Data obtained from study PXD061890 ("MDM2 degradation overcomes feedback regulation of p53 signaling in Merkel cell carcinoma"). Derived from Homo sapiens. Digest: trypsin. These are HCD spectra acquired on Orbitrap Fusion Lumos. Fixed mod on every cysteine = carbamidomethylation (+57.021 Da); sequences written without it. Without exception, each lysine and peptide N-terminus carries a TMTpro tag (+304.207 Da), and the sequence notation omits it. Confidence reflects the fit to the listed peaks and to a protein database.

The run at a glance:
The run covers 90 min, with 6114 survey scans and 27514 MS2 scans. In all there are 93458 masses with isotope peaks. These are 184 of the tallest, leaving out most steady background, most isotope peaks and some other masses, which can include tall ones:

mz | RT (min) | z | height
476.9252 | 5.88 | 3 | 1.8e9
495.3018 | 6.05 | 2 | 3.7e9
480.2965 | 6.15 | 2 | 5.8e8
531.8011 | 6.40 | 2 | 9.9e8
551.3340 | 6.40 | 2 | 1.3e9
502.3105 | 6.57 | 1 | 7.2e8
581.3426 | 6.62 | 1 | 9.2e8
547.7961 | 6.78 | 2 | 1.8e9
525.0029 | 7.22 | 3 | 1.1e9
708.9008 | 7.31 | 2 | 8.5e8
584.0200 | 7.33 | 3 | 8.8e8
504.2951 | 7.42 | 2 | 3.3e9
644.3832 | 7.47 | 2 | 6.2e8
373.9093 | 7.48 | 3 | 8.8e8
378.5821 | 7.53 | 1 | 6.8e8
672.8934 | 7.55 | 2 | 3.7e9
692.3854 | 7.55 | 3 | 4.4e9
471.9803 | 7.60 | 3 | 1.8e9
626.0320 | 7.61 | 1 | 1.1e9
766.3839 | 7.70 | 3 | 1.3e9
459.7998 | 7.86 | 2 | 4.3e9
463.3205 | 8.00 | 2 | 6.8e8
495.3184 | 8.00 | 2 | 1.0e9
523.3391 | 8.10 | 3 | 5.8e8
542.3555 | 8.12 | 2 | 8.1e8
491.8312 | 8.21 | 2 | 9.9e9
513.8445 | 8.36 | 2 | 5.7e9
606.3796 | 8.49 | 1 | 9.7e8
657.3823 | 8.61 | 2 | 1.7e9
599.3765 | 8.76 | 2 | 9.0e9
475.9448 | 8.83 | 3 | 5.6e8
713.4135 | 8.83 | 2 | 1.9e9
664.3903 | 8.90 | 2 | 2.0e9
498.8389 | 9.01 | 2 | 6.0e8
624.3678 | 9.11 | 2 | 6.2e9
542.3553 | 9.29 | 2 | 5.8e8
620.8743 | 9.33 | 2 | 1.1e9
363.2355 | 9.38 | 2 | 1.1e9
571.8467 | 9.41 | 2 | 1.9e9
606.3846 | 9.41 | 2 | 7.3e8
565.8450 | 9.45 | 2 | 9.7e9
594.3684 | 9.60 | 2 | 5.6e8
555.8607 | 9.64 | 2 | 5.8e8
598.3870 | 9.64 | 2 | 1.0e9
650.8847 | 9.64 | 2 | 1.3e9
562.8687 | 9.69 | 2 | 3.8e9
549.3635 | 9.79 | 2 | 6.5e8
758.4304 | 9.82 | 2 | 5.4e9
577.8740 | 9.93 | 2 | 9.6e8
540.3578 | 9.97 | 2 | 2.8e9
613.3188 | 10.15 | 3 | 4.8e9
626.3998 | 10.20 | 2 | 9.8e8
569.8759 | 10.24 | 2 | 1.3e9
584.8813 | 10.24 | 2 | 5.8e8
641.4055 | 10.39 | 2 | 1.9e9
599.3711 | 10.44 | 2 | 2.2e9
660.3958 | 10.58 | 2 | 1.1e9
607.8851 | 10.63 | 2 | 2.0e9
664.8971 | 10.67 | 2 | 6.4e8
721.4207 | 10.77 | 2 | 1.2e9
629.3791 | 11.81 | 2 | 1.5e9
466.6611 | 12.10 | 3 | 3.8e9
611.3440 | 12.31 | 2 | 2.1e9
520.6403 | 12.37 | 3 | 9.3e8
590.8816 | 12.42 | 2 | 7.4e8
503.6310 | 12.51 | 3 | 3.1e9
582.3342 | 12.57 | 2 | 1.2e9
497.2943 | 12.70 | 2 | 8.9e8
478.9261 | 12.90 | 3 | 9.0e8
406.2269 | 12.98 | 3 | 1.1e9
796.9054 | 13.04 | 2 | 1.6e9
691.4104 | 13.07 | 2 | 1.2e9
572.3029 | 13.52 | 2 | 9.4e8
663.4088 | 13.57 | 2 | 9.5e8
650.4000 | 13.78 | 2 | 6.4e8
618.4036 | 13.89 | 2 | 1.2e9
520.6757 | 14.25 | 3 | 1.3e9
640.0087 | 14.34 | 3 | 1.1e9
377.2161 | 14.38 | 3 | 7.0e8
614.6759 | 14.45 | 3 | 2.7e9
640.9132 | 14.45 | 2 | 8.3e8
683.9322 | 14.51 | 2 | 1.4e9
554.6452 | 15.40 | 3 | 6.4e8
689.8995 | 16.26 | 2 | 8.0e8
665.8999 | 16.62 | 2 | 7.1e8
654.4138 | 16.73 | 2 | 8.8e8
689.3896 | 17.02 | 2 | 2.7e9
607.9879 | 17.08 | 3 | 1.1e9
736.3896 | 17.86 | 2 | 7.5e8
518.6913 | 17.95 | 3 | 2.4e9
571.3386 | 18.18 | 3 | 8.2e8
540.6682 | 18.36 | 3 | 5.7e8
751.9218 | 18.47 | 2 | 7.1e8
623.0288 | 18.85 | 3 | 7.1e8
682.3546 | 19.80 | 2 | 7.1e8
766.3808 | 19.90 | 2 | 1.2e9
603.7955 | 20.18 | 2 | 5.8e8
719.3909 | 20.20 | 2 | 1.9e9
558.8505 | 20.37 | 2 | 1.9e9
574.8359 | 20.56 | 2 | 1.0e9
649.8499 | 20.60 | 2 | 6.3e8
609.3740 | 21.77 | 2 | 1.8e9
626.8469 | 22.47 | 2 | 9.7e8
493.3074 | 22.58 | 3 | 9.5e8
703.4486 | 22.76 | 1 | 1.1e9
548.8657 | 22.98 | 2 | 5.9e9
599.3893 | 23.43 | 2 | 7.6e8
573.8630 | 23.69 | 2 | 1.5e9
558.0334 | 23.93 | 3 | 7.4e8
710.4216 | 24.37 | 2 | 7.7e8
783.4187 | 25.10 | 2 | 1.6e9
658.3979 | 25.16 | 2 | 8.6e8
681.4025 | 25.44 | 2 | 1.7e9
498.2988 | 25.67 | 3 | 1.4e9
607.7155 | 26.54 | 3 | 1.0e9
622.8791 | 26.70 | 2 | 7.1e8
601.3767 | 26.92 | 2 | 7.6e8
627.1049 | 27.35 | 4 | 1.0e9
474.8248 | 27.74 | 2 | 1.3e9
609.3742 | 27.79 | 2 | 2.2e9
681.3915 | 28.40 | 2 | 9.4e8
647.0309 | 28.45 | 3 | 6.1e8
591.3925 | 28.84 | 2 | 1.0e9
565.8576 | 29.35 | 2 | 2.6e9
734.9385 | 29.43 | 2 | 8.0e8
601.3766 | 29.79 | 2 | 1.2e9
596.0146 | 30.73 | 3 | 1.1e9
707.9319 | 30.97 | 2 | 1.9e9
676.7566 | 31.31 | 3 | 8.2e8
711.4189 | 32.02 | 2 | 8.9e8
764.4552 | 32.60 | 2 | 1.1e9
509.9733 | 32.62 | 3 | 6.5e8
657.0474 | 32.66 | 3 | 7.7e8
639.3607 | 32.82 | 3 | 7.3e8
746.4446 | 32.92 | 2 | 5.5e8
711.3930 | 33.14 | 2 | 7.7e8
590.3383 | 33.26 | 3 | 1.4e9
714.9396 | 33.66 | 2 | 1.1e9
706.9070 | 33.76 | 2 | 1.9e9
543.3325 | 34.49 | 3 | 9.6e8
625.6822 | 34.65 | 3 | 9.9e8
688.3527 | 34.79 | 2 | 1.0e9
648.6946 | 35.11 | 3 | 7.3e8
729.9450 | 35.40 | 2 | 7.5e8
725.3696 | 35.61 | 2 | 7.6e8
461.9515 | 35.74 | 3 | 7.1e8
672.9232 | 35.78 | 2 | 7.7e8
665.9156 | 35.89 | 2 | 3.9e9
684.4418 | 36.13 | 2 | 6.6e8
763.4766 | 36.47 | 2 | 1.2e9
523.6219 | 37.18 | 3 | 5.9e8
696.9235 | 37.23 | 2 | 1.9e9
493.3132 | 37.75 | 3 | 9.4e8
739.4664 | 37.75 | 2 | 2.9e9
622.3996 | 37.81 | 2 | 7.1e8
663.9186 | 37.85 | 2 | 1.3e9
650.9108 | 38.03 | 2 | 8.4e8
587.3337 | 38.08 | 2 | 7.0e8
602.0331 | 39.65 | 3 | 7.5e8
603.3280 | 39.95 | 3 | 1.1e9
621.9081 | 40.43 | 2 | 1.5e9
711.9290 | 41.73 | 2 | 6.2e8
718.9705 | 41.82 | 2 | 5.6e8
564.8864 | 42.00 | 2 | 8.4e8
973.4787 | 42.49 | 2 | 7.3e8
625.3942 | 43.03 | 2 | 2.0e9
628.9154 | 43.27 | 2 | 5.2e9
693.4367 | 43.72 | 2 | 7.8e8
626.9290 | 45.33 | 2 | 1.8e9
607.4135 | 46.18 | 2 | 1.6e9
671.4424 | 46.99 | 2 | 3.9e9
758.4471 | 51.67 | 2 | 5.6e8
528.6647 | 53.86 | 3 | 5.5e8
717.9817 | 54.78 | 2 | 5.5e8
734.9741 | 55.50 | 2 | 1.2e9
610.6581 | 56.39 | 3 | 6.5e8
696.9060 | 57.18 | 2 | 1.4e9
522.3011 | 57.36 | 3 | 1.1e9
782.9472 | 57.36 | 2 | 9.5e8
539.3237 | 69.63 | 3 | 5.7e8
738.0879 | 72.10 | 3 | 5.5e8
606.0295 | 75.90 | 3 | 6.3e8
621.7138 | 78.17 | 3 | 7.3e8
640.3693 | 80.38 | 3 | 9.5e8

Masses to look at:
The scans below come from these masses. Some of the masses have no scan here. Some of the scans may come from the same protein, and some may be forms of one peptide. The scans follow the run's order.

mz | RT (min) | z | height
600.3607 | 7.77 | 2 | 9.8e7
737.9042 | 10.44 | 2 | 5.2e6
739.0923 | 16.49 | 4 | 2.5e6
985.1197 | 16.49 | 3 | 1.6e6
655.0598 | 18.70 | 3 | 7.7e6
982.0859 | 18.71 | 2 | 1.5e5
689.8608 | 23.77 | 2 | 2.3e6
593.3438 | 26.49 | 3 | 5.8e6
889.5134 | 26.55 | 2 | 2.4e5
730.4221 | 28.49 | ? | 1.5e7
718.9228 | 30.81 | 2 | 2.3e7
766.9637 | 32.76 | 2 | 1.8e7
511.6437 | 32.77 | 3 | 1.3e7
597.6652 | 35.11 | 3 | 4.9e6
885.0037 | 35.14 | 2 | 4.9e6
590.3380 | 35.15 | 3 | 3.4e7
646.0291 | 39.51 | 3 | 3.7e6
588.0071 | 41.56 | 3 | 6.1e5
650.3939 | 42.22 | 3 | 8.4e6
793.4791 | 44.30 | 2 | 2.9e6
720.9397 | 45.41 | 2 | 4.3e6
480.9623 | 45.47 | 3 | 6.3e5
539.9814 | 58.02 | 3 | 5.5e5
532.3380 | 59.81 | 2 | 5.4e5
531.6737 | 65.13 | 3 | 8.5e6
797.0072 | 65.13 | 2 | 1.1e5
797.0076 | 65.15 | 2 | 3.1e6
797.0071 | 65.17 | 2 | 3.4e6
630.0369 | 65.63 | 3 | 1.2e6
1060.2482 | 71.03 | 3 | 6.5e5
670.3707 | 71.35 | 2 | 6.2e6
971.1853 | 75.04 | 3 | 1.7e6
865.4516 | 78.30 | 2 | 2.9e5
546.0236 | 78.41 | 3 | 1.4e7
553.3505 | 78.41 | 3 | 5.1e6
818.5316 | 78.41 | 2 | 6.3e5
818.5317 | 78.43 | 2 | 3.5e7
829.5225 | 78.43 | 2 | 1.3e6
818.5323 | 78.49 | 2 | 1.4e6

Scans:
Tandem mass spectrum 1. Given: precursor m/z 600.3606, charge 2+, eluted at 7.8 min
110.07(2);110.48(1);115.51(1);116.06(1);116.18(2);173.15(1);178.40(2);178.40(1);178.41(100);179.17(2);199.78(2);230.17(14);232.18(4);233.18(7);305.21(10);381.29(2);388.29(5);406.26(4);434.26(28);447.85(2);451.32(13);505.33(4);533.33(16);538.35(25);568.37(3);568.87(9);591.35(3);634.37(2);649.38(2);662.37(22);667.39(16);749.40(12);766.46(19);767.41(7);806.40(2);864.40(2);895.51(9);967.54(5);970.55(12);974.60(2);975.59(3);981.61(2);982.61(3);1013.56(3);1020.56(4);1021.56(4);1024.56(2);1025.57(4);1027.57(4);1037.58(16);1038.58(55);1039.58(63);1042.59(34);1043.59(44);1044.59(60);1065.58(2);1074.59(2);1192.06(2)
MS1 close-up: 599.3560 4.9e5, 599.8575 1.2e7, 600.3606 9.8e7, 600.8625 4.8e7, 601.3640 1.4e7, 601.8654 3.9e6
Assignments: no ion series assigned
Possible identities: no reliable match

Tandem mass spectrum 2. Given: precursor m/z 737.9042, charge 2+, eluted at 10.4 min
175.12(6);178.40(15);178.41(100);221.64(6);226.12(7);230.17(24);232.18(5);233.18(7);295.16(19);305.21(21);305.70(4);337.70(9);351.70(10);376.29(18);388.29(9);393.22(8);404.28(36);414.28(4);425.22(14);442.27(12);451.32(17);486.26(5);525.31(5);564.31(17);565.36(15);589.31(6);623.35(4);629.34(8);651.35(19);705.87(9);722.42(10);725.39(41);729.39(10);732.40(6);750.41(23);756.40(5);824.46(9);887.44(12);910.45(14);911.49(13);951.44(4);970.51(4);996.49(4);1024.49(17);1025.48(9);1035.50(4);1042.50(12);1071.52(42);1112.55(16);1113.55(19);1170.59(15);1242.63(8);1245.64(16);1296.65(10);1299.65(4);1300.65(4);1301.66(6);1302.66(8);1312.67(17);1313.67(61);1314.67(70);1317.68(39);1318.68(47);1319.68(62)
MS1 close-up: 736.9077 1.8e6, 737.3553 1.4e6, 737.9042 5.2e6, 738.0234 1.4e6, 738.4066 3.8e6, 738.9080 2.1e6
Assignments: 451.32 (y1 +K) | 565.36 (y2 +N) | 725.39 (y3 +C) | 824.46 (y4 +V) | 911.49 (y5 +S) | 1071.52 (y6 +C) | 404.28 (b1 +V) | 564.31 (b2 +C) | 651.35 (b3 +S) | 750.41 (b4 +V) | 910.45 (b5 +C) | 1024.49 (b6 +N) | 732.40 (b4-H2O) | 376.29 (a1) | 623.35 (a3) | 722.42 (a4) | 996.49 (a6) | 729.39 (parent-NH3 2+) | 305.21 (tag ion)
Possible identities:
1. VCSVCNK - 99%
Source protein: Ras-responsive element-binding protein 1 (RREB1, Q92766)

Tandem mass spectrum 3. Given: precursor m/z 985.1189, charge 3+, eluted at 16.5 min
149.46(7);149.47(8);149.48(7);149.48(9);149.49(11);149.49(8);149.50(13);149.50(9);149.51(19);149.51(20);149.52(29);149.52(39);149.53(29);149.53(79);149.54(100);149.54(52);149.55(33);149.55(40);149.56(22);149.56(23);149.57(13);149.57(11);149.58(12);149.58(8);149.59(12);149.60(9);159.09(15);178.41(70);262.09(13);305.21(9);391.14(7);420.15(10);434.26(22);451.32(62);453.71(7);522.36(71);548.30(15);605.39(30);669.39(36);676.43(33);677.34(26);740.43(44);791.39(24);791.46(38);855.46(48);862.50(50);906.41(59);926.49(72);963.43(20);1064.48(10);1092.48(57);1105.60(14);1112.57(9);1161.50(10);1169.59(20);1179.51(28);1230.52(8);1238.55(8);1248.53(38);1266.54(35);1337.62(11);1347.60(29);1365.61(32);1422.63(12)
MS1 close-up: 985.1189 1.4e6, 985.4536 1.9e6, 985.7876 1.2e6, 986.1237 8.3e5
Assignments: 451.32 (y1 +K) | 522.36 (y2 +A) | 669.39 (y3 +M(+15.99)) | 740.43 (y4 +A) | 855.46 (y5 +D) | 926.49 (y6 +A) | 1112.57 (y7 +W) | 1169.59 (y8 +G) | 434.26 (b1 +E) | 548.30 (b2 +N) | 677.34 (b3 +E) | 791.39 (b4 +N) | 906.41 (b5 +D) | 963.43 (b6 +G) | 1092.48 (b7 +E) | 1179.51 (b8 +S) | 1266.54 (b9 +S) | 1365.61 (b10 +V) | 1422.63 (b11 +G) | 605.39 (y3-CH4SO) | 676.43 (y4-CH4SO) | 791.46 (y5-CH4SO) | 862.50 (y6-CH4SO) | 1105.60 (y8-CH4SO) | 1161.50 (b8-H2O) | 1248.53 (b9-H2O) | 1347.60 (b10-H2O) | 1064.48 (a7) | 1238.55 (a9) | 1337.62 (a10) | 262.09 (int NM(+15.99)) | 391.14 (int M(+15.99)GW) | 420.15 (int GTNM(+15.99)) | 159.09 (immonium W) | 305.21 (tag ion)
Possible identities:
1. ENENDGESSVGTNM(+15.99)GWADAM(+15.99)AK - 99%
Source protein: RRP15-like protein (RRP15, Q9Y3B9)

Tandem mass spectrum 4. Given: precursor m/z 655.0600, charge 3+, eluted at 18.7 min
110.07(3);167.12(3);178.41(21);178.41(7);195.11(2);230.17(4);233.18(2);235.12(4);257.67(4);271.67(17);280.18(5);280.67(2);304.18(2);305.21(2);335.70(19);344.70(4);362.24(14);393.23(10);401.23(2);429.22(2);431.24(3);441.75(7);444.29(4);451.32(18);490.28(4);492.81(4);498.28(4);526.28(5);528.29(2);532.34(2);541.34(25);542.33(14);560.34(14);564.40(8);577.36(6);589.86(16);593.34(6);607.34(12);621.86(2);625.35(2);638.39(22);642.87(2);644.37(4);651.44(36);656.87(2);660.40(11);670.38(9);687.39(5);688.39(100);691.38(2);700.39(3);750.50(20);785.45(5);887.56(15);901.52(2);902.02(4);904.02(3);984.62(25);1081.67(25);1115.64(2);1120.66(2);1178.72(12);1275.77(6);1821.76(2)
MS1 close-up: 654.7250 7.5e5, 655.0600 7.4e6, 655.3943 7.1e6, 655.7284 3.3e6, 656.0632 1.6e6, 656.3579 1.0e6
Assignments: 451.32 (y1 +K) | 564.40 (y2 +I) | 651.44 (y3 +S) | 750.50 (y4 +V) | 887.56 (y5 +H) | 444.29 (y5 2+) | 984.62 (y6 +P) | 492.81 (y6 2+) | 1081.67 (y7 +P) | 541.34 (y7 2+) | 1178.72 (y8 +P) | 589.86 (y8 2+) | 1275.77 (y9 +P) | 638.39 (y9 2+) | 362.24 (b1 +G) | 560.34 (b3 +PT) | 688.39 (b4 +Q) | 785.45 (b5 +P) | 607.34 (b9 2+) | 656.87 (b10 2+ +V) | 700.39 (b11 2+ +S) | 542.33 (b3-H2O) | 670.38 (b4-H2O) | 691.38 (b11-H2O 2+) | 532.34 (a3) | 660.40 (a4) | 167.12 (int PP-CO) | 195.11 (int PP) | 235.12 (int PH) | 429.22 (int PPPH) | 431.24 (int PPHV) | 526.28 (int PPPPH) | 528.29 (int PPPHV) | 625.35 (int PPPPHV) | 110.07 (immonium H) | 305.21 (tag ion)
Possible identities:
1. GPTQPPPPHVSIK - 99%
Source protein: Ras-responsive element-binding protein 1 (RREB1, Q92766)

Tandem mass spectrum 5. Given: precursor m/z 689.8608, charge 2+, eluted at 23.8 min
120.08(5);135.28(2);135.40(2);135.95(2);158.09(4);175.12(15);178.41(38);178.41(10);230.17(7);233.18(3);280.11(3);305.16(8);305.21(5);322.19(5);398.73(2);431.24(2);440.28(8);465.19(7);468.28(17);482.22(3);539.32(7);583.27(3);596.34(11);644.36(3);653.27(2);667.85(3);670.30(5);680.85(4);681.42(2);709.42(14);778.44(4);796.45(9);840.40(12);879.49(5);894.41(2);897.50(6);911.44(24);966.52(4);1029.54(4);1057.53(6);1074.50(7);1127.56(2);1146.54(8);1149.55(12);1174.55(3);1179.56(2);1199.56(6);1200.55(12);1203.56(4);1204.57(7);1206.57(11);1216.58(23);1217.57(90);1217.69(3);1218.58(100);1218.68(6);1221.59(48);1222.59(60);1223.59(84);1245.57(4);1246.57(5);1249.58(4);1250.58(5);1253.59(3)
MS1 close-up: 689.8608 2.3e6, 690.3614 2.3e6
Assignments: 175.12 (y1 +R) | 322.19 (y2 +F) | 482.22 (y3 +C) | 583.27 (y4 +T) | 670.30 (y5 +S) | 840.40 (y7 +GL) | 911.44 (y8 +A) | 468.28 (b1 +Y) | 539.32 (b2 +A) | 596.34 (b3 +G) | 709.42 (b4 +L) | 796.45 (b5 +S) | 897.50 (b6 +T) | 1057.53 (b7 +C) | 158.09 (y1-NH3) | 305.16 (y2-NH3) | 465.19 (y3-NH3) | 653.27 (y5-NH3) | 894.41 (y8-NH3) | 778.44 (b5-H2O) | 879.49 (b6-H2O) | 440.28 (a1) | 681.42 (a4) | 1029.54 (a7) | 680.85 (parent-H2O 2+) | 120.08 (immonium F) | 305.21 (tag ion)
Possible identities:
1. YAGLSTCFR - 99%
Source protein: Serine--tRNA ligase, cytoplasmic (SARS1, P49591)

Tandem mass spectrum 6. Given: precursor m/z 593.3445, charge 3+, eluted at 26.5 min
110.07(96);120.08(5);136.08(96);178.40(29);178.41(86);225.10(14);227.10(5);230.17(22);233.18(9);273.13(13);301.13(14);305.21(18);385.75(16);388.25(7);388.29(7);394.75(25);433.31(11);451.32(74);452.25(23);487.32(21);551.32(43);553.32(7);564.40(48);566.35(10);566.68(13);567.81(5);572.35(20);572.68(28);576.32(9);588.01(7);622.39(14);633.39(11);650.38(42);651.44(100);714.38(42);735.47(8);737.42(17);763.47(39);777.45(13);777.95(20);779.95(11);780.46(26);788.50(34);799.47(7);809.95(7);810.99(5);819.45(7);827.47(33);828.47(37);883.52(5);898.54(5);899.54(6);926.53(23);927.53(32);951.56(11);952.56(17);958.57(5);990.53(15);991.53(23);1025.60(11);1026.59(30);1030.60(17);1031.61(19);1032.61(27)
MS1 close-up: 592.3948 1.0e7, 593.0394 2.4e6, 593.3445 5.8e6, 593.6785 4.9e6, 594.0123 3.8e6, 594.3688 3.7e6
Assignments: 451.32 (y1 +K) | 564.40 (y2 +L) | 651.44 (y3 +S) | 788.50 (y4 +H) | 394.75 (y4 2+) | 951.56 (y5 +Y) | 452.25 (b1 +M(+15.99)) | 551.32 (b2 +V) | 714.38 (b3 +Y) | 827.47 (b4 +I) | 990.53 (b5 +Y) | 433.31 (y1-H2O) | 385.75 (y4-H2O 2+) | 487.32 (b2-CH4SO) | 650.38 (b3-CH4SO) | 763.47 (b4-CH4SO) | 926.53 (b5-CH4SO) | 799.47 (a4) | 225.10 (int HS) | 273.13 (int YH-CO) | 301.13 (int YH) | 110.07 (immonium H) | 136.08 (immonium Y) | 305.21 (tag ion)
Possible identities:
1. M(+15.99)VYIYHSLK - 99%
Source protein: Ribosomal oxygenase 2 (RIOX2, Q8IUF8)

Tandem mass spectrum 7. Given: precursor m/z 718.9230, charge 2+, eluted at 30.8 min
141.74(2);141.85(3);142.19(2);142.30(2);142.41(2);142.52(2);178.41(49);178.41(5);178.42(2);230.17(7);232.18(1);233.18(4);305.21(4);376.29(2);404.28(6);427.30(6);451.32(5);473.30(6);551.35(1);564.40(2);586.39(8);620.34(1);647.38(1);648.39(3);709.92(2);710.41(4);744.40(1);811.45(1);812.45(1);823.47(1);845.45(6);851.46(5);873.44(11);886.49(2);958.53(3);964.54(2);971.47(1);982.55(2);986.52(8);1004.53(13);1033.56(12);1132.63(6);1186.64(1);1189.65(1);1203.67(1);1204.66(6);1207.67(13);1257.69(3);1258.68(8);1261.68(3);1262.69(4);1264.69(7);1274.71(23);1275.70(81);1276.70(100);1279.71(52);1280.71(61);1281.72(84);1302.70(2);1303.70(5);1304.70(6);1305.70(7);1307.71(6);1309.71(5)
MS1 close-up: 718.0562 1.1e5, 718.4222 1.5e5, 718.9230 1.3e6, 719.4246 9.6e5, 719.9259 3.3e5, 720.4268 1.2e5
Assignments: 451.32 (y1 +K) | 564.40 (y2 +I) | 886.49 (y5 +GNE(+21.98)) | 1033.56 (y6 +F) | 404.28 (b1 +V) | 551.35 (b2 +F) | 873.44 (b5 +GNE(+21.98)) | 986.52 (b6 +I) | 811.45 (y4-H2O) | 812.45 (y4-NH3) | 376.29 (a1) | 845.45 (a5) | 958.53 (a6) | 709.92 (parent-H2O 2+) | 710.41 (parent-NH3 2+) | 305.21 (tag ion)
Possible identities:
1. VFGNEIK with a sodium ion in place of a proton (+21.982 Da) (unlocalised) - 35%
2. something unlisted - 65%
Source protein: Nucleolin (NCL, P19338), if the peptide is right

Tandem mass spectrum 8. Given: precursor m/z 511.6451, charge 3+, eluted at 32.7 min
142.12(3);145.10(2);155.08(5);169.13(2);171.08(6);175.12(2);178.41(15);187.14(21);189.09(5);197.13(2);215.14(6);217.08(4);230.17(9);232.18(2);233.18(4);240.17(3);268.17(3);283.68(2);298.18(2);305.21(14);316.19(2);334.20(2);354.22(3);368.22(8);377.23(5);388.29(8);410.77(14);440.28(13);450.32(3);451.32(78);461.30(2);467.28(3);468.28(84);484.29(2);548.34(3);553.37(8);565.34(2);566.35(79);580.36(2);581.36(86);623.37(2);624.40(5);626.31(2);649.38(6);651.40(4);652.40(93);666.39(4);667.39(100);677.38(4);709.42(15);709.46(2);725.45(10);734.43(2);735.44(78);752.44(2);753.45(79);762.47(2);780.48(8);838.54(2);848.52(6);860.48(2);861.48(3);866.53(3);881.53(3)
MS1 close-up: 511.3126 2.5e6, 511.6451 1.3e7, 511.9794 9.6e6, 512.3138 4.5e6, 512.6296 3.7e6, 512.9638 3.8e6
Assignments: 451.32 (y1 +K) | 566.35 (y2 +D) | 283.68 (y2 2+) | 667.39 (y3 +T) | 334.20 (y3 2+) | 780.48 (y4 +I) | 881.53 (y5 +T) | 468.28 (b1 +Y) | 581.36 (b2 +I) | 652.40 (b3 +A) | 753.45 (b4 +T) | 866.53 (b5 +I) | 548.34 (y2-H2O) | 649.38 (y3-H2O) | 762.47 (y4-H2O) | 735.44 (b4-H2O) | 848.52 (b5-H2O) | 440.28 (a1) | 553.37 (a2) | 624.40 (a3) | 725.45 (a4) | 838.54 (a5) | 187.14 (int TI-CO) | 189.09 (int TD-CO) | 197.13 (int TI-H2O) | 215.14 (int TI) | 217.08 (int TD) | 298.18 (int TIT-H2O) | 316.19 (int TIT) | 305.21 (tag ion)
Possible identities:
1. YIATITDK - 99%
Source protein: Ankyrin repeat and KH domain-containing protein 1 (ANKHD1, Q8IWZ3) (or a close relative)

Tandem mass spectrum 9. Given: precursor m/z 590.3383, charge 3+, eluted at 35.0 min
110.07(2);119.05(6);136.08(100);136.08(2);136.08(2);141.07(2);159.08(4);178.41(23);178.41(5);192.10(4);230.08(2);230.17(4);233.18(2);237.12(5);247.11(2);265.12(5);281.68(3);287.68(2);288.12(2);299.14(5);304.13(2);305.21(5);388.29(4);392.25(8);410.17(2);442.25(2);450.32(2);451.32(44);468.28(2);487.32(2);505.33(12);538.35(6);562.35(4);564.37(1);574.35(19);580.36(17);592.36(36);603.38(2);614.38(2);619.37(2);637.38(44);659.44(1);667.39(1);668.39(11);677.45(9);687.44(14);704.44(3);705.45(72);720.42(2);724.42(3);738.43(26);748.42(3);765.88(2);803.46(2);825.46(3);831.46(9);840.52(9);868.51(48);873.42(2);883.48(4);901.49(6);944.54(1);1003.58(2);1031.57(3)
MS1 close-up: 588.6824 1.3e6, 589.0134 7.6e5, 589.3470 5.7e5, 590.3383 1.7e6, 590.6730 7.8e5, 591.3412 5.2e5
Assignments: 451.32 (y1 +K) | 580.36 (y2 +E) | 637.38 (y3 +G) | 738.43 (y4 +T) | 901.49 (y5 +Y) | 392.25 (b1 +S) | 505.33 (b2 +I) | 592.36 (b3 +S) | 705.45 (b4 +L) | 868.51 (b5 +Y) | 1031.57 (b6 +Y) | 562.35 (y2-H2O) | 281.68 (y2-H2O 2+) | 619.37 (y3-H2O) | 720.42 (y4-H2O) | 883.48 (y5-H2O) | 442.25 (y5-H2O 2+) | 487.32 (b2-H2O) | 574.35 (b3-H2O) | 687.44 (b4-H2O) | 564.37 (a3) | 677.45 (a4) | 840.52 (a5) | 1003.58 (a6) | 141.07 (int TG-H2O) | 159.08 (int TG) | 237.12 (int YT-CO) | 247.11 (int YT-H2O) | 265.12 (int YT) | 288.12 (int TGE) | 136.08 (immonium Y) | 305.21 (tag ion)
Possible identities:
1. SISLYYTGEK - 99%
Source protein: Nucleolin (NCL, P19338)

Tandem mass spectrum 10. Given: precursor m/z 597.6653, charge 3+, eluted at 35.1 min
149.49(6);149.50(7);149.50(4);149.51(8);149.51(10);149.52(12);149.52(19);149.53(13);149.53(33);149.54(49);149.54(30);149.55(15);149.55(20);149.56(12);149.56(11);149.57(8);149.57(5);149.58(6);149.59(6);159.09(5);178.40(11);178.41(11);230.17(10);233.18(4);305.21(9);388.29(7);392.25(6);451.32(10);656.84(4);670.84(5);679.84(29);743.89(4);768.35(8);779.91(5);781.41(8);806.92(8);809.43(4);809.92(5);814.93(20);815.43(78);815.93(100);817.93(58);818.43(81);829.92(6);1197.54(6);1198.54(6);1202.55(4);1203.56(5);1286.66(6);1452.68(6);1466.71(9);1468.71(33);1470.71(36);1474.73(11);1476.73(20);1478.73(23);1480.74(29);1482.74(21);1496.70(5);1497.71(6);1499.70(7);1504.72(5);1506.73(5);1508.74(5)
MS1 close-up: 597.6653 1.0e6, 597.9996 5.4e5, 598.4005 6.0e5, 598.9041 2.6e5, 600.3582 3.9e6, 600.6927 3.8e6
Assignments: no ion series assigned
Possible identities: not identified

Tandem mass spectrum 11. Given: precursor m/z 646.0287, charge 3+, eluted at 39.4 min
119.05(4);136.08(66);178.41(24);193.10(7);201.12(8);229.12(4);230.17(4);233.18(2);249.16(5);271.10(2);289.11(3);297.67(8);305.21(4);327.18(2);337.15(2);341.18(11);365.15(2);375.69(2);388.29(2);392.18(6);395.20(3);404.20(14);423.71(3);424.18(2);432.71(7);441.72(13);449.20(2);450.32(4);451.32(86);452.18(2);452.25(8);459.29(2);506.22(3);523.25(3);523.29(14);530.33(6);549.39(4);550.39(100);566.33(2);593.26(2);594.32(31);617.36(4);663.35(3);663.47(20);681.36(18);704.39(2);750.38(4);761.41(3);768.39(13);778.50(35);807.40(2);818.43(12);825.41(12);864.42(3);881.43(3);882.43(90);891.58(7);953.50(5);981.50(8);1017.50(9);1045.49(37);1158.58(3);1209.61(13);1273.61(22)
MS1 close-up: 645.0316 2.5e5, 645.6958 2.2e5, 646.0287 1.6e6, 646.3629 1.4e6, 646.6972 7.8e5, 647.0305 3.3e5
Assignments: 451.32 (y1 +K) | 550.39 (y2 +V) | 663.47 (y3 +I) | 778.50 (y4 +D) | 891.58 (y5 +L) | 452.25 (b1 +M(+15.99)) | 523.29 (b2 +A) | 594.32 (b3 +A) | 681.36 (b4 +S) | 768.39 (b5 +S) | 825.41 (b6 +G) | 882.43 (b7 +G) | 1045.49 (b8 +Y) | 1158.58 (b9 +L) | 1273.61 (b10 +D) | 459.29 (b2-CH4SO) | 530.33 (b3-CH4SO) | 617.36 (b4-CH4SO) | 663.35 (b4-H2O) | 704.39 (b5-CH4SO) | 750.38 (b5-H2O) | 761.41 (b6-CH4SO) | 807.40 (b6-H2O) | 818.43 (b7-CH4SO) | 864.42 (b7-H2O) | 981.50 (b8-CH4SO) | 1209.61 (b10-CH4SO) | 566.33 (a3) | 1017.50 (a8) | 201.12 (int LD-CO) | 229.12 (int LD) | 289.11 (int SSGG) | 365.15 (int SGGY) | 392.18 (int YLD) | 449.20 (int GYLD) | 136.08 (immonium Y) | 305.21 (tag ion)
Possible identities:
1. M(+15.99)AASSGGYLDIVK - 99%
Source protein: Ankyrin repeat and KH domain-containing protein 1 (ANKHD1, Q8IWZ3)

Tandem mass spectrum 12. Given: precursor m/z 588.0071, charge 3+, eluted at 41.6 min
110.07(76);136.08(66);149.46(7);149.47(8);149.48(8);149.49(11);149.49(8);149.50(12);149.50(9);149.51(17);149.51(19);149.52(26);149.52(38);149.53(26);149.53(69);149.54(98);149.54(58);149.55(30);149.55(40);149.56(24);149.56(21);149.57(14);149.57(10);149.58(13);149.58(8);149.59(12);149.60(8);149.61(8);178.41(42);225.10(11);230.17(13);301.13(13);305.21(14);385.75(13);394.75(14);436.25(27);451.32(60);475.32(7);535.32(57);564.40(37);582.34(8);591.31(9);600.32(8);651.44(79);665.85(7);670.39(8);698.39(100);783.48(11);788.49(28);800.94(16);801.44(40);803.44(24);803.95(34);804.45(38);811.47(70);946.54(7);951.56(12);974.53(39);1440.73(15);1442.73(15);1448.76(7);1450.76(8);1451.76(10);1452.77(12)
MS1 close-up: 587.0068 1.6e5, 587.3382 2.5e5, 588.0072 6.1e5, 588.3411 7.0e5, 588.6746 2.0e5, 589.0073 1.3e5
Compared with scan 6, this peptide measures about 16.01 Da lighter. Shared peaks include scan 6's y1, y2, y3, y4, y4 2+ and y5. Shifted by that mass: that scan's b4 to 811.47, b5 to 974.53.
Assignments: 451.32 (y1 +K) | 564.40 (y2 +L) | 651.44 (y3 +S) | 788.49 (y4 +H) | 394.75 (y4 2+) | 951.56 (y5 +Y) | 436.25 (b1 +M) | 535.32 (b2 +V) | 698.39 (b3 +Y) | 811.47 (b4 +I) | 974.53 (b5 +Y) | 385.75 (y4-H2O 2+) | 670.39 (a3) | 783.48 (a4) | 946.54 (a5) | 582.34 (parent-NH3 3+) | 225.10 (int HS) | 301.13 (int YH) | 110.07 (immonium H) | 136.08 (immonium Y) | 305.21 (tag ion)
Possible identities:
1. MVYIYHSLK - 90%
Source protein: Ribosomal oxygenase 2 (RIOX2, Q8IUF8)

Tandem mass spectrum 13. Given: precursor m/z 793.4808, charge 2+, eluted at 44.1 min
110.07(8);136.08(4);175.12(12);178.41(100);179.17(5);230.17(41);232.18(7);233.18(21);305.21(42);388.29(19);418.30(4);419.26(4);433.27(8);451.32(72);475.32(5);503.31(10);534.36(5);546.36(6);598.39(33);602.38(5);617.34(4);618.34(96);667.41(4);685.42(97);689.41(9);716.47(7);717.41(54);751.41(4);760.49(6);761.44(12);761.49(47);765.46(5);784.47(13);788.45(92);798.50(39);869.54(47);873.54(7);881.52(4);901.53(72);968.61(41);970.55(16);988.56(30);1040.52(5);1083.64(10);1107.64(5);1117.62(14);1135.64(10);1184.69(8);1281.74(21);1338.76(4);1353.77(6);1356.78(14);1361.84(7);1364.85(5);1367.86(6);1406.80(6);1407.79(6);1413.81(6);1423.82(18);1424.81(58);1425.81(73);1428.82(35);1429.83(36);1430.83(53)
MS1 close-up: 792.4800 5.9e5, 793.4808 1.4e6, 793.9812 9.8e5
Assignments: 451.32 (y1 +K) | 598.39 (y2 +F) | 685.42 (y3 +S) | 798.50 (y4 +I) | 869.54 (y5 +A) | 968.61 (y6 +V) | 1083.64 (y7 +D) | 1184.69 (y8 +T) | 503.31 (b2 +PT) | 618.34 (b3 +D) | 717.41 (b4 +V) | 788.45 (b5 +A) | 901.53 (b6 +I) | 988.56 (b7 +S) | 1135.64 (b8 +F) | 667.41 (y3-H2O) | 970.55 (b7-H2O) | 1117.62 (b8-H2O) | 475.32 (a2) | 689.41 (a4) | 873.54 (a6) | 1107.64 (a8) | 784.47 (parent-H2O 2+) | 305.21 (tag ion)
Possible identities:
1. PTDVAISFK - 90%
Source protein: RRP12-like protein (RRP12, Q5JTH9)

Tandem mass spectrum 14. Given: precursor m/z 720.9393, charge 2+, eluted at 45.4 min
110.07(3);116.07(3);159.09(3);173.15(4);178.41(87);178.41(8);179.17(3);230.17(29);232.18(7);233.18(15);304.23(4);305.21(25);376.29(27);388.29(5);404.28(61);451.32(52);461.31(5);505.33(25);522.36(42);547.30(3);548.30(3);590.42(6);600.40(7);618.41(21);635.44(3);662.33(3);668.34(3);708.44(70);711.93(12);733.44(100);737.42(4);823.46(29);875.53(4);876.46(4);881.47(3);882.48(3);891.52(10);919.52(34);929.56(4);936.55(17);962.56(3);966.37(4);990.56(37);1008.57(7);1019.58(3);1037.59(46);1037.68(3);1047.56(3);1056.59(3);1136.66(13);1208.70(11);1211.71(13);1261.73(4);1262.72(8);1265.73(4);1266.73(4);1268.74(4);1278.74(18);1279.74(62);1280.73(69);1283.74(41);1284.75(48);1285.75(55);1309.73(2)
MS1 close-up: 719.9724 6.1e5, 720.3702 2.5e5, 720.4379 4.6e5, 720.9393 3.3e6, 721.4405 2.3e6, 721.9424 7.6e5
Assignments: 451.32 (y1 +K) | 522.36 (y2 +A) | 708.44 (y3 +W) | 823.46 (y4 +D) | 936.55 (y5 +L) | 1037.59 (y6 +T) | 404.28 (b1 +V) | 505.33 (b2 +T) | 618.41 (b3 +L) | 733.44 (b4 +D) | 919.52 (b5 +W) | 990.56 (b6 +A) | 1019.58 (y6-H2O) | 600.40 (b3-H2O) | 376.29 (a1) | 590.42 (a3) | 891.52 (a5) | 962.56 (a6) | 711.93 (parent-H2O 2+) | 159.09 (immonium W) | 305.21 (tag ion)
Possible identities:
1. VTLDWAK - 99%
Source protein: Nucleolin (NCL, P19338)

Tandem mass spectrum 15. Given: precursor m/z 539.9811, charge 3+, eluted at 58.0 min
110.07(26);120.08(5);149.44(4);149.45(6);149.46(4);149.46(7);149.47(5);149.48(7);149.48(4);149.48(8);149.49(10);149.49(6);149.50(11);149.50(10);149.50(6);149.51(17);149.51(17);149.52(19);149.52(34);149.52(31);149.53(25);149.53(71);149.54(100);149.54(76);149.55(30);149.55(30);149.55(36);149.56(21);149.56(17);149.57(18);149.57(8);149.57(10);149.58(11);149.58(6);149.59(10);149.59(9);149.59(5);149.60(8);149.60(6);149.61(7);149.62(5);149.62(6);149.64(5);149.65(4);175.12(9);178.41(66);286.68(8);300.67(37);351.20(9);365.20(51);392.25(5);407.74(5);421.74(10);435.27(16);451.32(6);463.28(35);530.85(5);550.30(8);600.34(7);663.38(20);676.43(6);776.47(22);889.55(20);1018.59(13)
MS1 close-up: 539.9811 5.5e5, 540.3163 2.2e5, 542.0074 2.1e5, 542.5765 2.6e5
Assignments: 175.12 (y1 +R) | 435.27 (y3 +FI) | 550.30 (y4 +D) | 663.38 (y5 +L) | 776.47 (y6 +I) | 889.55 (y7 +I) | 1018.59 (y8 +E) | 392.25 (b1 +S) | 463.28 (b2 +A) | 600.34 (b3 +H) | 300.67 (b3 2+) | 365.20 (b4 2+ +E) | 421.74 (b5 2+ +I) | 110.07 (immonium H) | 120.08 (immonium F)
Possible identities:
1. SAHEIILDFIR - 99%
Source protein: Protein spire homolog 1 (SPIRE1, Q08AE8)

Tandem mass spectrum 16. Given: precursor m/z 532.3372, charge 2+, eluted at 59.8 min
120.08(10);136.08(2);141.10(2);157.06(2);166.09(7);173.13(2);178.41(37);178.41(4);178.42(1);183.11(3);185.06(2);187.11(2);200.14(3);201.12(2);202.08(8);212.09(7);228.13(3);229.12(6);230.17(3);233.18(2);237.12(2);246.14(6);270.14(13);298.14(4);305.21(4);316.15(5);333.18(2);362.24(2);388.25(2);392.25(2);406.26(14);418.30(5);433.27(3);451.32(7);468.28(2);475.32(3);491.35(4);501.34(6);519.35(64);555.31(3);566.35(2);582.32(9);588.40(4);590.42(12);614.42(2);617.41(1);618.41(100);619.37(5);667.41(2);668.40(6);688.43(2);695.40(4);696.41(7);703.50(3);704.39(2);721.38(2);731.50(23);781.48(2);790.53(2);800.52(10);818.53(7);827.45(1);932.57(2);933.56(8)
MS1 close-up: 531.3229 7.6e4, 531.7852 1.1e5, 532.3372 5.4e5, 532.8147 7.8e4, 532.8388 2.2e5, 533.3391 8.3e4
Assignments: 246.14 (y2 +NL) | 333.18 (y3 +S) | 406.26 (b1 +T) | 519.35 (b2 +L) | 618.41 (b3 +V) | 731.50 (b4 +L) | 818.53 (b5 +S) | 932.57 (b6 +N) | 228.13 (y2-H2O) | 229.12 (y2-NH3) | 316.15 (y3-NH3) | 501.34 (b2-H2O) | 800.52 (b5-H2O) | 491.35 (a2) | 590.42 (a3) | 703.50 (a4) | 790.53 (a5) | 173.13 (int LS-CO) | 183.11 (int LS-H2O) | 201.12 (int LS) | 202.08 (int SN) | 305.21 (tag ion)
Possible identities:
1. TLVLSNL - 99%
Source protein: Nucleolin (NCL, P19338)

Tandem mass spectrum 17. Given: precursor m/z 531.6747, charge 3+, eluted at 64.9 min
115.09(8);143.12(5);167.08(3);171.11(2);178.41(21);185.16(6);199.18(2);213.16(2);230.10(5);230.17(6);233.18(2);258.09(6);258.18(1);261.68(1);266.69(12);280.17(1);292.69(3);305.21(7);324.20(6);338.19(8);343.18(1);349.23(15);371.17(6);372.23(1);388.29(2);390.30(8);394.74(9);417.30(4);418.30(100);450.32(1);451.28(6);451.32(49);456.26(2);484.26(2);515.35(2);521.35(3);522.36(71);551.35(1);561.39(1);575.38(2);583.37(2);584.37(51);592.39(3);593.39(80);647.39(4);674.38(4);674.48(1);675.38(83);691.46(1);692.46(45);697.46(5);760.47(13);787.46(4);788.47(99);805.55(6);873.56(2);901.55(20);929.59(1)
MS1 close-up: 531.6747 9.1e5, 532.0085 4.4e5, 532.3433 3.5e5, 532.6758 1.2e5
Assignments: 451.32 (y1 +K) | 522.36 (y2 +A) | 261.68 (y2 2+) | 593.39 (y3 +A) | 692.46 (y4 +V) | 805.55 (y5 +I) | 418.30 (b1 +I) | 515.35 (b2 +P) | 675.38 (b3 +C) | 788.47 (b4 +L) | 901.55 (b5 +I) | 575.38 (y3-H2O) | 390.30 (a1) | 647.39 (a3) | 760.47 (a4) | 873.56 (a5) | 143.12 (int VA-CO) | 171.11 (int VA) | 185.16 (int IV-CO) | 213.16 (int IV) | 230.10 (int PC-CO) | 258.09 (int PC) | 371.17 (int PCL) | 484.26 (int PCLI) | 305.21 (tag ion)
Possible identities:
1. IPCLIVAAK - 99%
Source protein: Mitochondrial Rho GTPase 1 (RHOT1, Q8IXI2)

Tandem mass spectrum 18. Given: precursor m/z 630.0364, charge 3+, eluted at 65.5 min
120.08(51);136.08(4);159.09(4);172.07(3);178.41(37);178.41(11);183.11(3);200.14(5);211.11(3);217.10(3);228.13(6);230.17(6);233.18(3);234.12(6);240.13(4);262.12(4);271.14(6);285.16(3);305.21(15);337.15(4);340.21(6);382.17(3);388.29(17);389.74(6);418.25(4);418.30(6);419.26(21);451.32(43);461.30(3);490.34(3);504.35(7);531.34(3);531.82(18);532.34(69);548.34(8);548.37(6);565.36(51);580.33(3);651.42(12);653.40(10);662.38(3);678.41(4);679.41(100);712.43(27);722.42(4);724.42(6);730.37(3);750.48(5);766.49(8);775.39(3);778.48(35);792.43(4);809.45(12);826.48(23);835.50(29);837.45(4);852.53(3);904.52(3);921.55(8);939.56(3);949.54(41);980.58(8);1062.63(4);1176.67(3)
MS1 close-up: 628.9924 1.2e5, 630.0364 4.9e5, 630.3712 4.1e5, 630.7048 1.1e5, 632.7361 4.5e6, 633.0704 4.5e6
Assignments: 451.32 (y1 +K) | 565.36 (y2 +N) | 712.43 (y3 +F) | 826.48 (y4 +N) | 939.56 (y5 +L) | 419.26 (b1 +N) | 532.34 (b2 +L) | 679.41 (b3 +F) | 778.48 (b4 +V) | 835.50 (b5 +G) | 949.54 (b6 +N) | 1062.63 (b7 +L) | 1176.67 (b8 +N) | 548.34 (y2-NH3) | 809.45 (y4-NH3) | 504.35 (a2) | 651.42 (a3) | 750.48 (a4) | 921.55 (a6) | 172.07 (int GN) | 200.14 (int NL-CO) | 228.13 (int NL) | 234.12 (int NF-CO) | 262.12 (int NF) | 271.14 (int VGN) | 285.16 (int GNL) | 120.08 (immonium F) | 305.21 (tag ion)
Possible identities:
1. NLFVGNLNFNK - 99%
Source protein: Nucleolin (NCL, P19338)

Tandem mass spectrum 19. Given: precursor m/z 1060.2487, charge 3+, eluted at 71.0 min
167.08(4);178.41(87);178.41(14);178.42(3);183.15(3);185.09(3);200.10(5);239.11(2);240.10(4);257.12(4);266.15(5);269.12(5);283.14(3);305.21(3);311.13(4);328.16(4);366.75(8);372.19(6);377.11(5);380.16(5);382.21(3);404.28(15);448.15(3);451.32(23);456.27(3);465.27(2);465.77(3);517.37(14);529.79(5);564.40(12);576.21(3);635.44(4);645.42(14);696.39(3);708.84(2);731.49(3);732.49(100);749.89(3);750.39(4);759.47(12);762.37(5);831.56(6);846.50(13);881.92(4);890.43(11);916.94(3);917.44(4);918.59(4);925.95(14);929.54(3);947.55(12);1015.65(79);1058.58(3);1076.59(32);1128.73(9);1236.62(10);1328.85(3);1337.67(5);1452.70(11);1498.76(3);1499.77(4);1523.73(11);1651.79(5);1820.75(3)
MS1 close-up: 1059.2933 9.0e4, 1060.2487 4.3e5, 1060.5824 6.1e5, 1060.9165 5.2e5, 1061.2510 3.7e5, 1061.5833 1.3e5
Assignments: 451.32 (y1 +K) | 564.40 (y2 +L) | 635.44 (y3 +A) | 732.49 (y4 +P) | 366.75 (y4 2+) | 831.56 (y5 +V) | 918.59 (y6 +S) | 1015.65 (y7 +P) | 1128.73 (y8 +L) | 1328.85 (y10 +SL) | 404.28 (b1 +V) | 517.37 (b2 +I) | 645.42 (b3 +Q) | 759.47 (b4 +N) | 846.50 (b5 +S) | 947.55 (b6 +T) | 1076.59 (b7 +E) | 1236.62 (b8 +C) | 1337.67 (b9 +T) | 1452.70 (b10 +D) | 1523.73 (b11 +A) | 1651.79 (b12 +Q) | 929.54 (b6-H2O) | 1058.58 (b7-H2O) | 167.08 (int PS-H2O) | 185.09 (int PS) | 200.10 (int AQ) | 257.12 (int QQ) | 328.16 (int AQQ) | 377.11 (int CTD) | 448.15 (int CTDA) | 305.21 (tag ion)
Possible identities:
1. VIQNSTECTDAQQASLLPSVPALK - 99%
Source protein: a variant or close relative of Ankyrin repeat and KH domain-containing protein 1 (ANKHD1, Q8IWZ3)

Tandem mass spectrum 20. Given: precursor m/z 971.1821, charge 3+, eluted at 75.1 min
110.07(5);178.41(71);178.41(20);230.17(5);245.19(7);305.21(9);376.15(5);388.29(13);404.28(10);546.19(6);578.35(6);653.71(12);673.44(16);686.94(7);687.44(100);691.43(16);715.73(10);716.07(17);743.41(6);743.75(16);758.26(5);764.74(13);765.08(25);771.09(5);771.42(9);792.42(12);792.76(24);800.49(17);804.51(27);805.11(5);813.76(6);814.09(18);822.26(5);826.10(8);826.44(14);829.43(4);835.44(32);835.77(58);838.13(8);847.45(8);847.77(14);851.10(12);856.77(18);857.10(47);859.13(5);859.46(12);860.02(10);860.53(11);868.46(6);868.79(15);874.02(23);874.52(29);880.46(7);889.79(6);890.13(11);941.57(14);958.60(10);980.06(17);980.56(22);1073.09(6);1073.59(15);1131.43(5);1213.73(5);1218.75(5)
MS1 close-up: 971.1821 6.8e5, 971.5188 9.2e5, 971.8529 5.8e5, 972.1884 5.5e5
Assignments: 245.19 (y2 +LI) | 404.28 (b1 +V) | 578.35 (b3 +SS) | 691.43 (b4 +L) | 804.51 (b5 +L) | 941.57 (b6 +H) | 687.44 (b7 2+ +K) | 800.49 (b9 2+ +PE) | 874.02 (b10 2+ +F) | 980.06 (b12 2+ +PD) | 1073.09 (b14 2+ +GE) | 376.15 (int M(+15.99)EV) | 546.19 (int PDGEM(+15.99)) | 110.07 (immonium H) | 305.21 (tag ion) | 874.52 (b10 2+ iso1) | 980.56 (b12 2+ iso1) | 1073.59 (b14 2+ iso1)
Possible identities:
1. VSSLLHKPEFPDGEM(+15.99)M(+15.99)EVLI - 90%
Source protein: Angiomotin-like protein 1 (AMOTL1, Q8IY63)

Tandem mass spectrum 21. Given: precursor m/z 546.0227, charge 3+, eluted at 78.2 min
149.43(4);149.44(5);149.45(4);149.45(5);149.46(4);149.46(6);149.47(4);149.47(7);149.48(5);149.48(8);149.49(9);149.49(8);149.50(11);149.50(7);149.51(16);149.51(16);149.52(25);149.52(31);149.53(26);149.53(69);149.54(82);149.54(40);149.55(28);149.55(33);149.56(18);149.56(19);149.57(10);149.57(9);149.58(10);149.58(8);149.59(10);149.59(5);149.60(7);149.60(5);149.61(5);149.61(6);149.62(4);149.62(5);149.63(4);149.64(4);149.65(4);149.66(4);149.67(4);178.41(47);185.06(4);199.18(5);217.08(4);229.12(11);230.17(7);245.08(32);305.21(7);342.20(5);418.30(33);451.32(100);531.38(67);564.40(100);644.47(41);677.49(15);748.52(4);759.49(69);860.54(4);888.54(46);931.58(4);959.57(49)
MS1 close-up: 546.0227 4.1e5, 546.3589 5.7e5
Assignments: 451.32 (y1 +K) | 564.40 (y2 +L) | 677.49 (y3 +I) | 748.52 (y4 +A) | 418.30 (b1 +L) | 531.38 (b2 +L) | 644.47 (b3 +I) | 759.49 (b4 +D) | 888.54 (b5 +E) | 959.57 (b6 +A) | 860.54 (y5-NH3) | 931.58 (a6) | 217.08 (int DE-CO) | 229.12 (int ID) | 245.08 (int DE) | 342.20 (int LID) | 305.21 (tag ion)
Possible identities:
1. LLIDEAILK - 99%
Source protein: Serine--tRNA ligase, cytoplasmic (SARS1, P49591)

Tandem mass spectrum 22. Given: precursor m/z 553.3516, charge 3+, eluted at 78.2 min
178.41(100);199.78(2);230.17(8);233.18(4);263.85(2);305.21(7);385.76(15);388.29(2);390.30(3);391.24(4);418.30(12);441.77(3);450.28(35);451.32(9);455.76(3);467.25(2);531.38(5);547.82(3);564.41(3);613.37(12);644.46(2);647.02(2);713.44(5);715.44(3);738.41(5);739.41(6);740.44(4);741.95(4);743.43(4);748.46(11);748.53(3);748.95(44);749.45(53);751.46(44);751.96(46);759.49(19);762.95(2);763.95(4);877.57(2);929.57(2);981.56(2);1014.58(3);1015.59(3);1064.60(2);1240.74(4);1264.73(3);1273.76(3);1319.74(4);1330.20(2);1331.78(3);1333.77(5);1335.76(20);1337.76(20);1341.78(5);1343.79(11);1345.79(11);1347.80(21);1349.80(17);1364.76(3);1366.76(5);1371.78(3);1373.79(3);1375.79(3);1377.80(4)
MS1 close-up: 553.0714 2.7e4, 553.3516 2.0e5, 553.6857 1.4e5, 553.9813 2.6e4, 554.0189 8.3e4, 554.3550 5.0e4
Compared with scan 21, the neutral mass is about 21.99 Da heavier. Shared peaks include that scan's b1, b2, b3, b4, y1, y2 and y4. Moved by the same mass: scan 21's b6 to 981.56.
Assignments: 451.32 (y1 +K) | 564.41 (y2 +L) | 748.53 (y4 +AI) | 450.28 (y5 2+ +E(+21.98)) | 1014.58 (y6 +D) | 1240.74 (y8 +LI) | 418.30 (b1 +L) | 531.38 (b2 +L) | 644.46 (b3 +I) | 759.49 (b4 +D) | 981.56 (b6 +E(+21.98)A) | 441.77 (y5-NH3 2+) | 390.30 (a1) | 305.21 (tag ion) | 1015.59 (y6 iso1)
Possible identities:
1. LLIDEAILK and a sodium ion in place of a proton (+21.982 Da), position not fixed by the fragments - 90%
Source protein: Serine--tRNA ligase, cytoplasmic (SARS1, P49591)

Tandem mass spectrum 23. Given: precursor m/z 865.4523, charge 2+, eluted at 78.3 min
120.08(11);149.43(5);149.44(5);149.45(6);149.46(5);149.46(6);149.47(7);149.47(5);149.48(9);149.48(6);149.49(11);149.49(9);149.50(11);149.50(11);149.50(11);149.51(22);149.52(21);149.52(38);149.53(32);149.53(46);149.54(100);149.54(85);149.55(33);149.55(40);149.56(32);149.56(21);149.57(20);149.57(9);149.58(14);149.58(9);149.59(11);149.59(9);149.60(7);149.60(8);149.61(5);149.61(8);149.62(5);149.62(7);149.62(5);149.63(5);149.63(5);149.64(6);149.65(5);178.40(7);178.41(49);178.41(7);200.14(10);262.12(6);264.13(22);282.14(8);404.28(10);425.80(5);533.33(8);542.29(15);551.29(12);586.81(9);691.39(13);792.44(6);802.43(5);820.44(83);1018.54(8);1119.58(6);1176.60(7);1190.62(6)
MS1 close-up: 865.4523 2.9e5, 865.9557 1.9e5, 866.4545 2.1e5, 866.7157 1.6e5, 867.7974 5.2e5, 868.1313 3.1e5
Assignments: 404.28 (b1 +V) | 533.33 (b2 +E) | 691.39 (b4 +GT) | 820.44 (b5 +E) | 1018.54 (b7 +PT) | 1119.58 (b8 +T) | 1190.62 (b9 +A) | 802.43 (b5-H2O) | 792.44 (a5) | 120.08 (immonium F)
Possible identities:
1. VEGTEPTTAFNLF - 80%
2. something unlisted - 20%
Source protein: Nucleolin (NCL, P19338), if the peptide is right

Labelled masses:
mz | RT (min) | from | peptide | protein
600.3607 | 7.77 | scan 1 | unknown | -
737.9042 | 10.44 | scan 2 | VCSVCNK | RREB1
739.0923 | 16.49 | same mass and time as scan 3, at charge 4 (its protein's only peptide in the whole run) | ENENDGESSVGTNM(+15.99)GWADAM(+15.99)AK | RRP15 (rests on one peptide)
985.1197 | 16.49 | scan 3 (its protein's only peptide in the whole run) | ENENDGESSVGTNM(+15.99)GWADAM(+15.99)AK | RRP15 (rests on one peptide)
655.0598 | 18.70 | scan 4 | GPTQPPPPHVSIK | RREB1
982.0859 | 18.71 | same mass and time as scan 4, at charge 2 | GPTQPPPPHVSIK | RREB1
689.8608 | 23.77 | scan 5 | YAGLSTCFR | SARS1
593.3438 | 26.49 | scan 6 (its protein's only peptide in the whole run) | M(+15.99)VYIYHSLK | RIOX2 (rests on one peptide)
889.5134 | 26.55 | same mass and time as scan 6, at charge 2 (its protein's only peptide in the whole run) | M(+15.99)VYIYHSLK | RIOX2 (rests on one peptide)
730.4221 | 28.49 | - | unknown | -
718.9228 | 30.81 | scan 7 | VFGNEIK and a sodium ion in place of a proton (+21.982 Da), position not fixed by the fragments (only a guess) | NCL, if the peptide is right
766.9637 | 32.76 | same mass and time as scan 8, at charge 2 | YIATITDK | ANKHD1 (or a close relative)
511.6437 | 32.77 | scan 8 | YIATITDK | ANKHD1 (or a close relative)
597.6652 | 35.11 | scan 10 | unknown | -
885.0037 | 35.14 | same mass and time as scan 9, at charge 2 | SISLYYTGEK | NCL
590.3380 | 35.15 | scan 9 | SISLYYTGEK | NCL
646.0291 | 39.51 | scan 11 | M(+15.99)AASSGGYLDIVK | ANKHD1
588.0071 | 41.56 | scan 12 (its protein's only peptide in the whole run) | MVYIYHSLK | RIOX2 (rests on one peptide)
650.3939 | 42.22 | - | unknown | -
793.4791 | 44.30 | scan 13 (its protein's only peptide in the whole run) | PTDVAISFK | RRP12 (rests on one peptide)
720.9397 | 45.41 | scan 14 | VTLDWAK | NCL
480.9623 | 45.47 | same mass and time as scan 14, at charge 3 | VTLDWAK | NCL
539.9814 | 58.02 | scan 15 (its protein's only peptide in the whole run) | SAHEIILDFIR | SPIRE1 (rests on one peptide)
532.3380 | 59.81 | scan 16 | TLVLSNL | NCL
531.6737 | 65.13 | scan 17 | IPCLIVAAK | RHOT1
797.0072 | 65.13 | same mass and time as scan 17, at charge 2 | IPCLIVAAK | RHOT1
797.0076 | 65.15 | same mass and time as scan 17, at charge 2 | IPCLIVAAK | RHOT1
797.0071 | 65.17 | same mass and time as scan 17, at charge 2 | IPCLIVAAK | RHOT1
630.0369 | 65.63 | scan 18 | NLFVGNLNFNK | NCL
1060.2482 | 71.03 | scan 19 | VIQNSTECTDAQQASLLPSVPALK | a variant or close relative of ANKHD1
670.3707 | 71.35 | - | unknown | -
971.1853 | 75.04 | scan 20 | VSSLLHKPEFPDGEM(+15.99)M(+15.99)EVLI | AMOTL1
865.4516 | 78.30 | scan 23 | VEGTEPTTAFNLF (uncertain) | NCL, if the peptide is right
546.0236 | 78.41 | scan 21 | LLIDEAILK | SARS1
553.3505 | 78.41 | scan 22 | LLIDEAILK and a sodium ion in place of a proton (+21.982 Da), position not fixed by the fragments | SARS1
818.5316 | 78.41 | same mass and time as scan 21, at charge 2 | LLIDEAILK | SARS1
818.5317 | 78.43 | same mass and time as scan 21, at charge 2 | LLIDEAILK | SARS1
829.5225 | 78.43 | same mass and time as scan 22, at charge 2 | LLIDEAILK and a sodium ion in place of a proton (+21.982 Da), position not fixed by the fragments | SARS1
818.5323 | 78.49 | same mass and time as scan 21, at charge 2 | LLIDEAILK | SARS1

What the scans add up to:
- Scans 2 and 4: 2 peptides of Ras-responsive element-binding protein 1 (RREB1, Q92766). These scans cover residues 873-885 and 1513-1519 of its 1687 residues.
- Scans 5, 21 and 22: 2 peptides of Serine--tRNA ligase, cytoplasmic (SARS1, P49591). These scans cover residues 108-116 and 294-302 of its 514 residues.
- Scans 8, 11 and 19: 3 peptides of Ankyrin repeat and KH domain-containing protein 1 (ANKHD1, Q8IWZ3) or of its close relatives.
- Scans 9, 14, 16 and 18: 4 peptides of Nucleolin (NCL, P19338). These scans cover residues 308-318, 458-467, 487-493 and 640-646 of its 710 residues. Scans 7 and 23 may belong here too.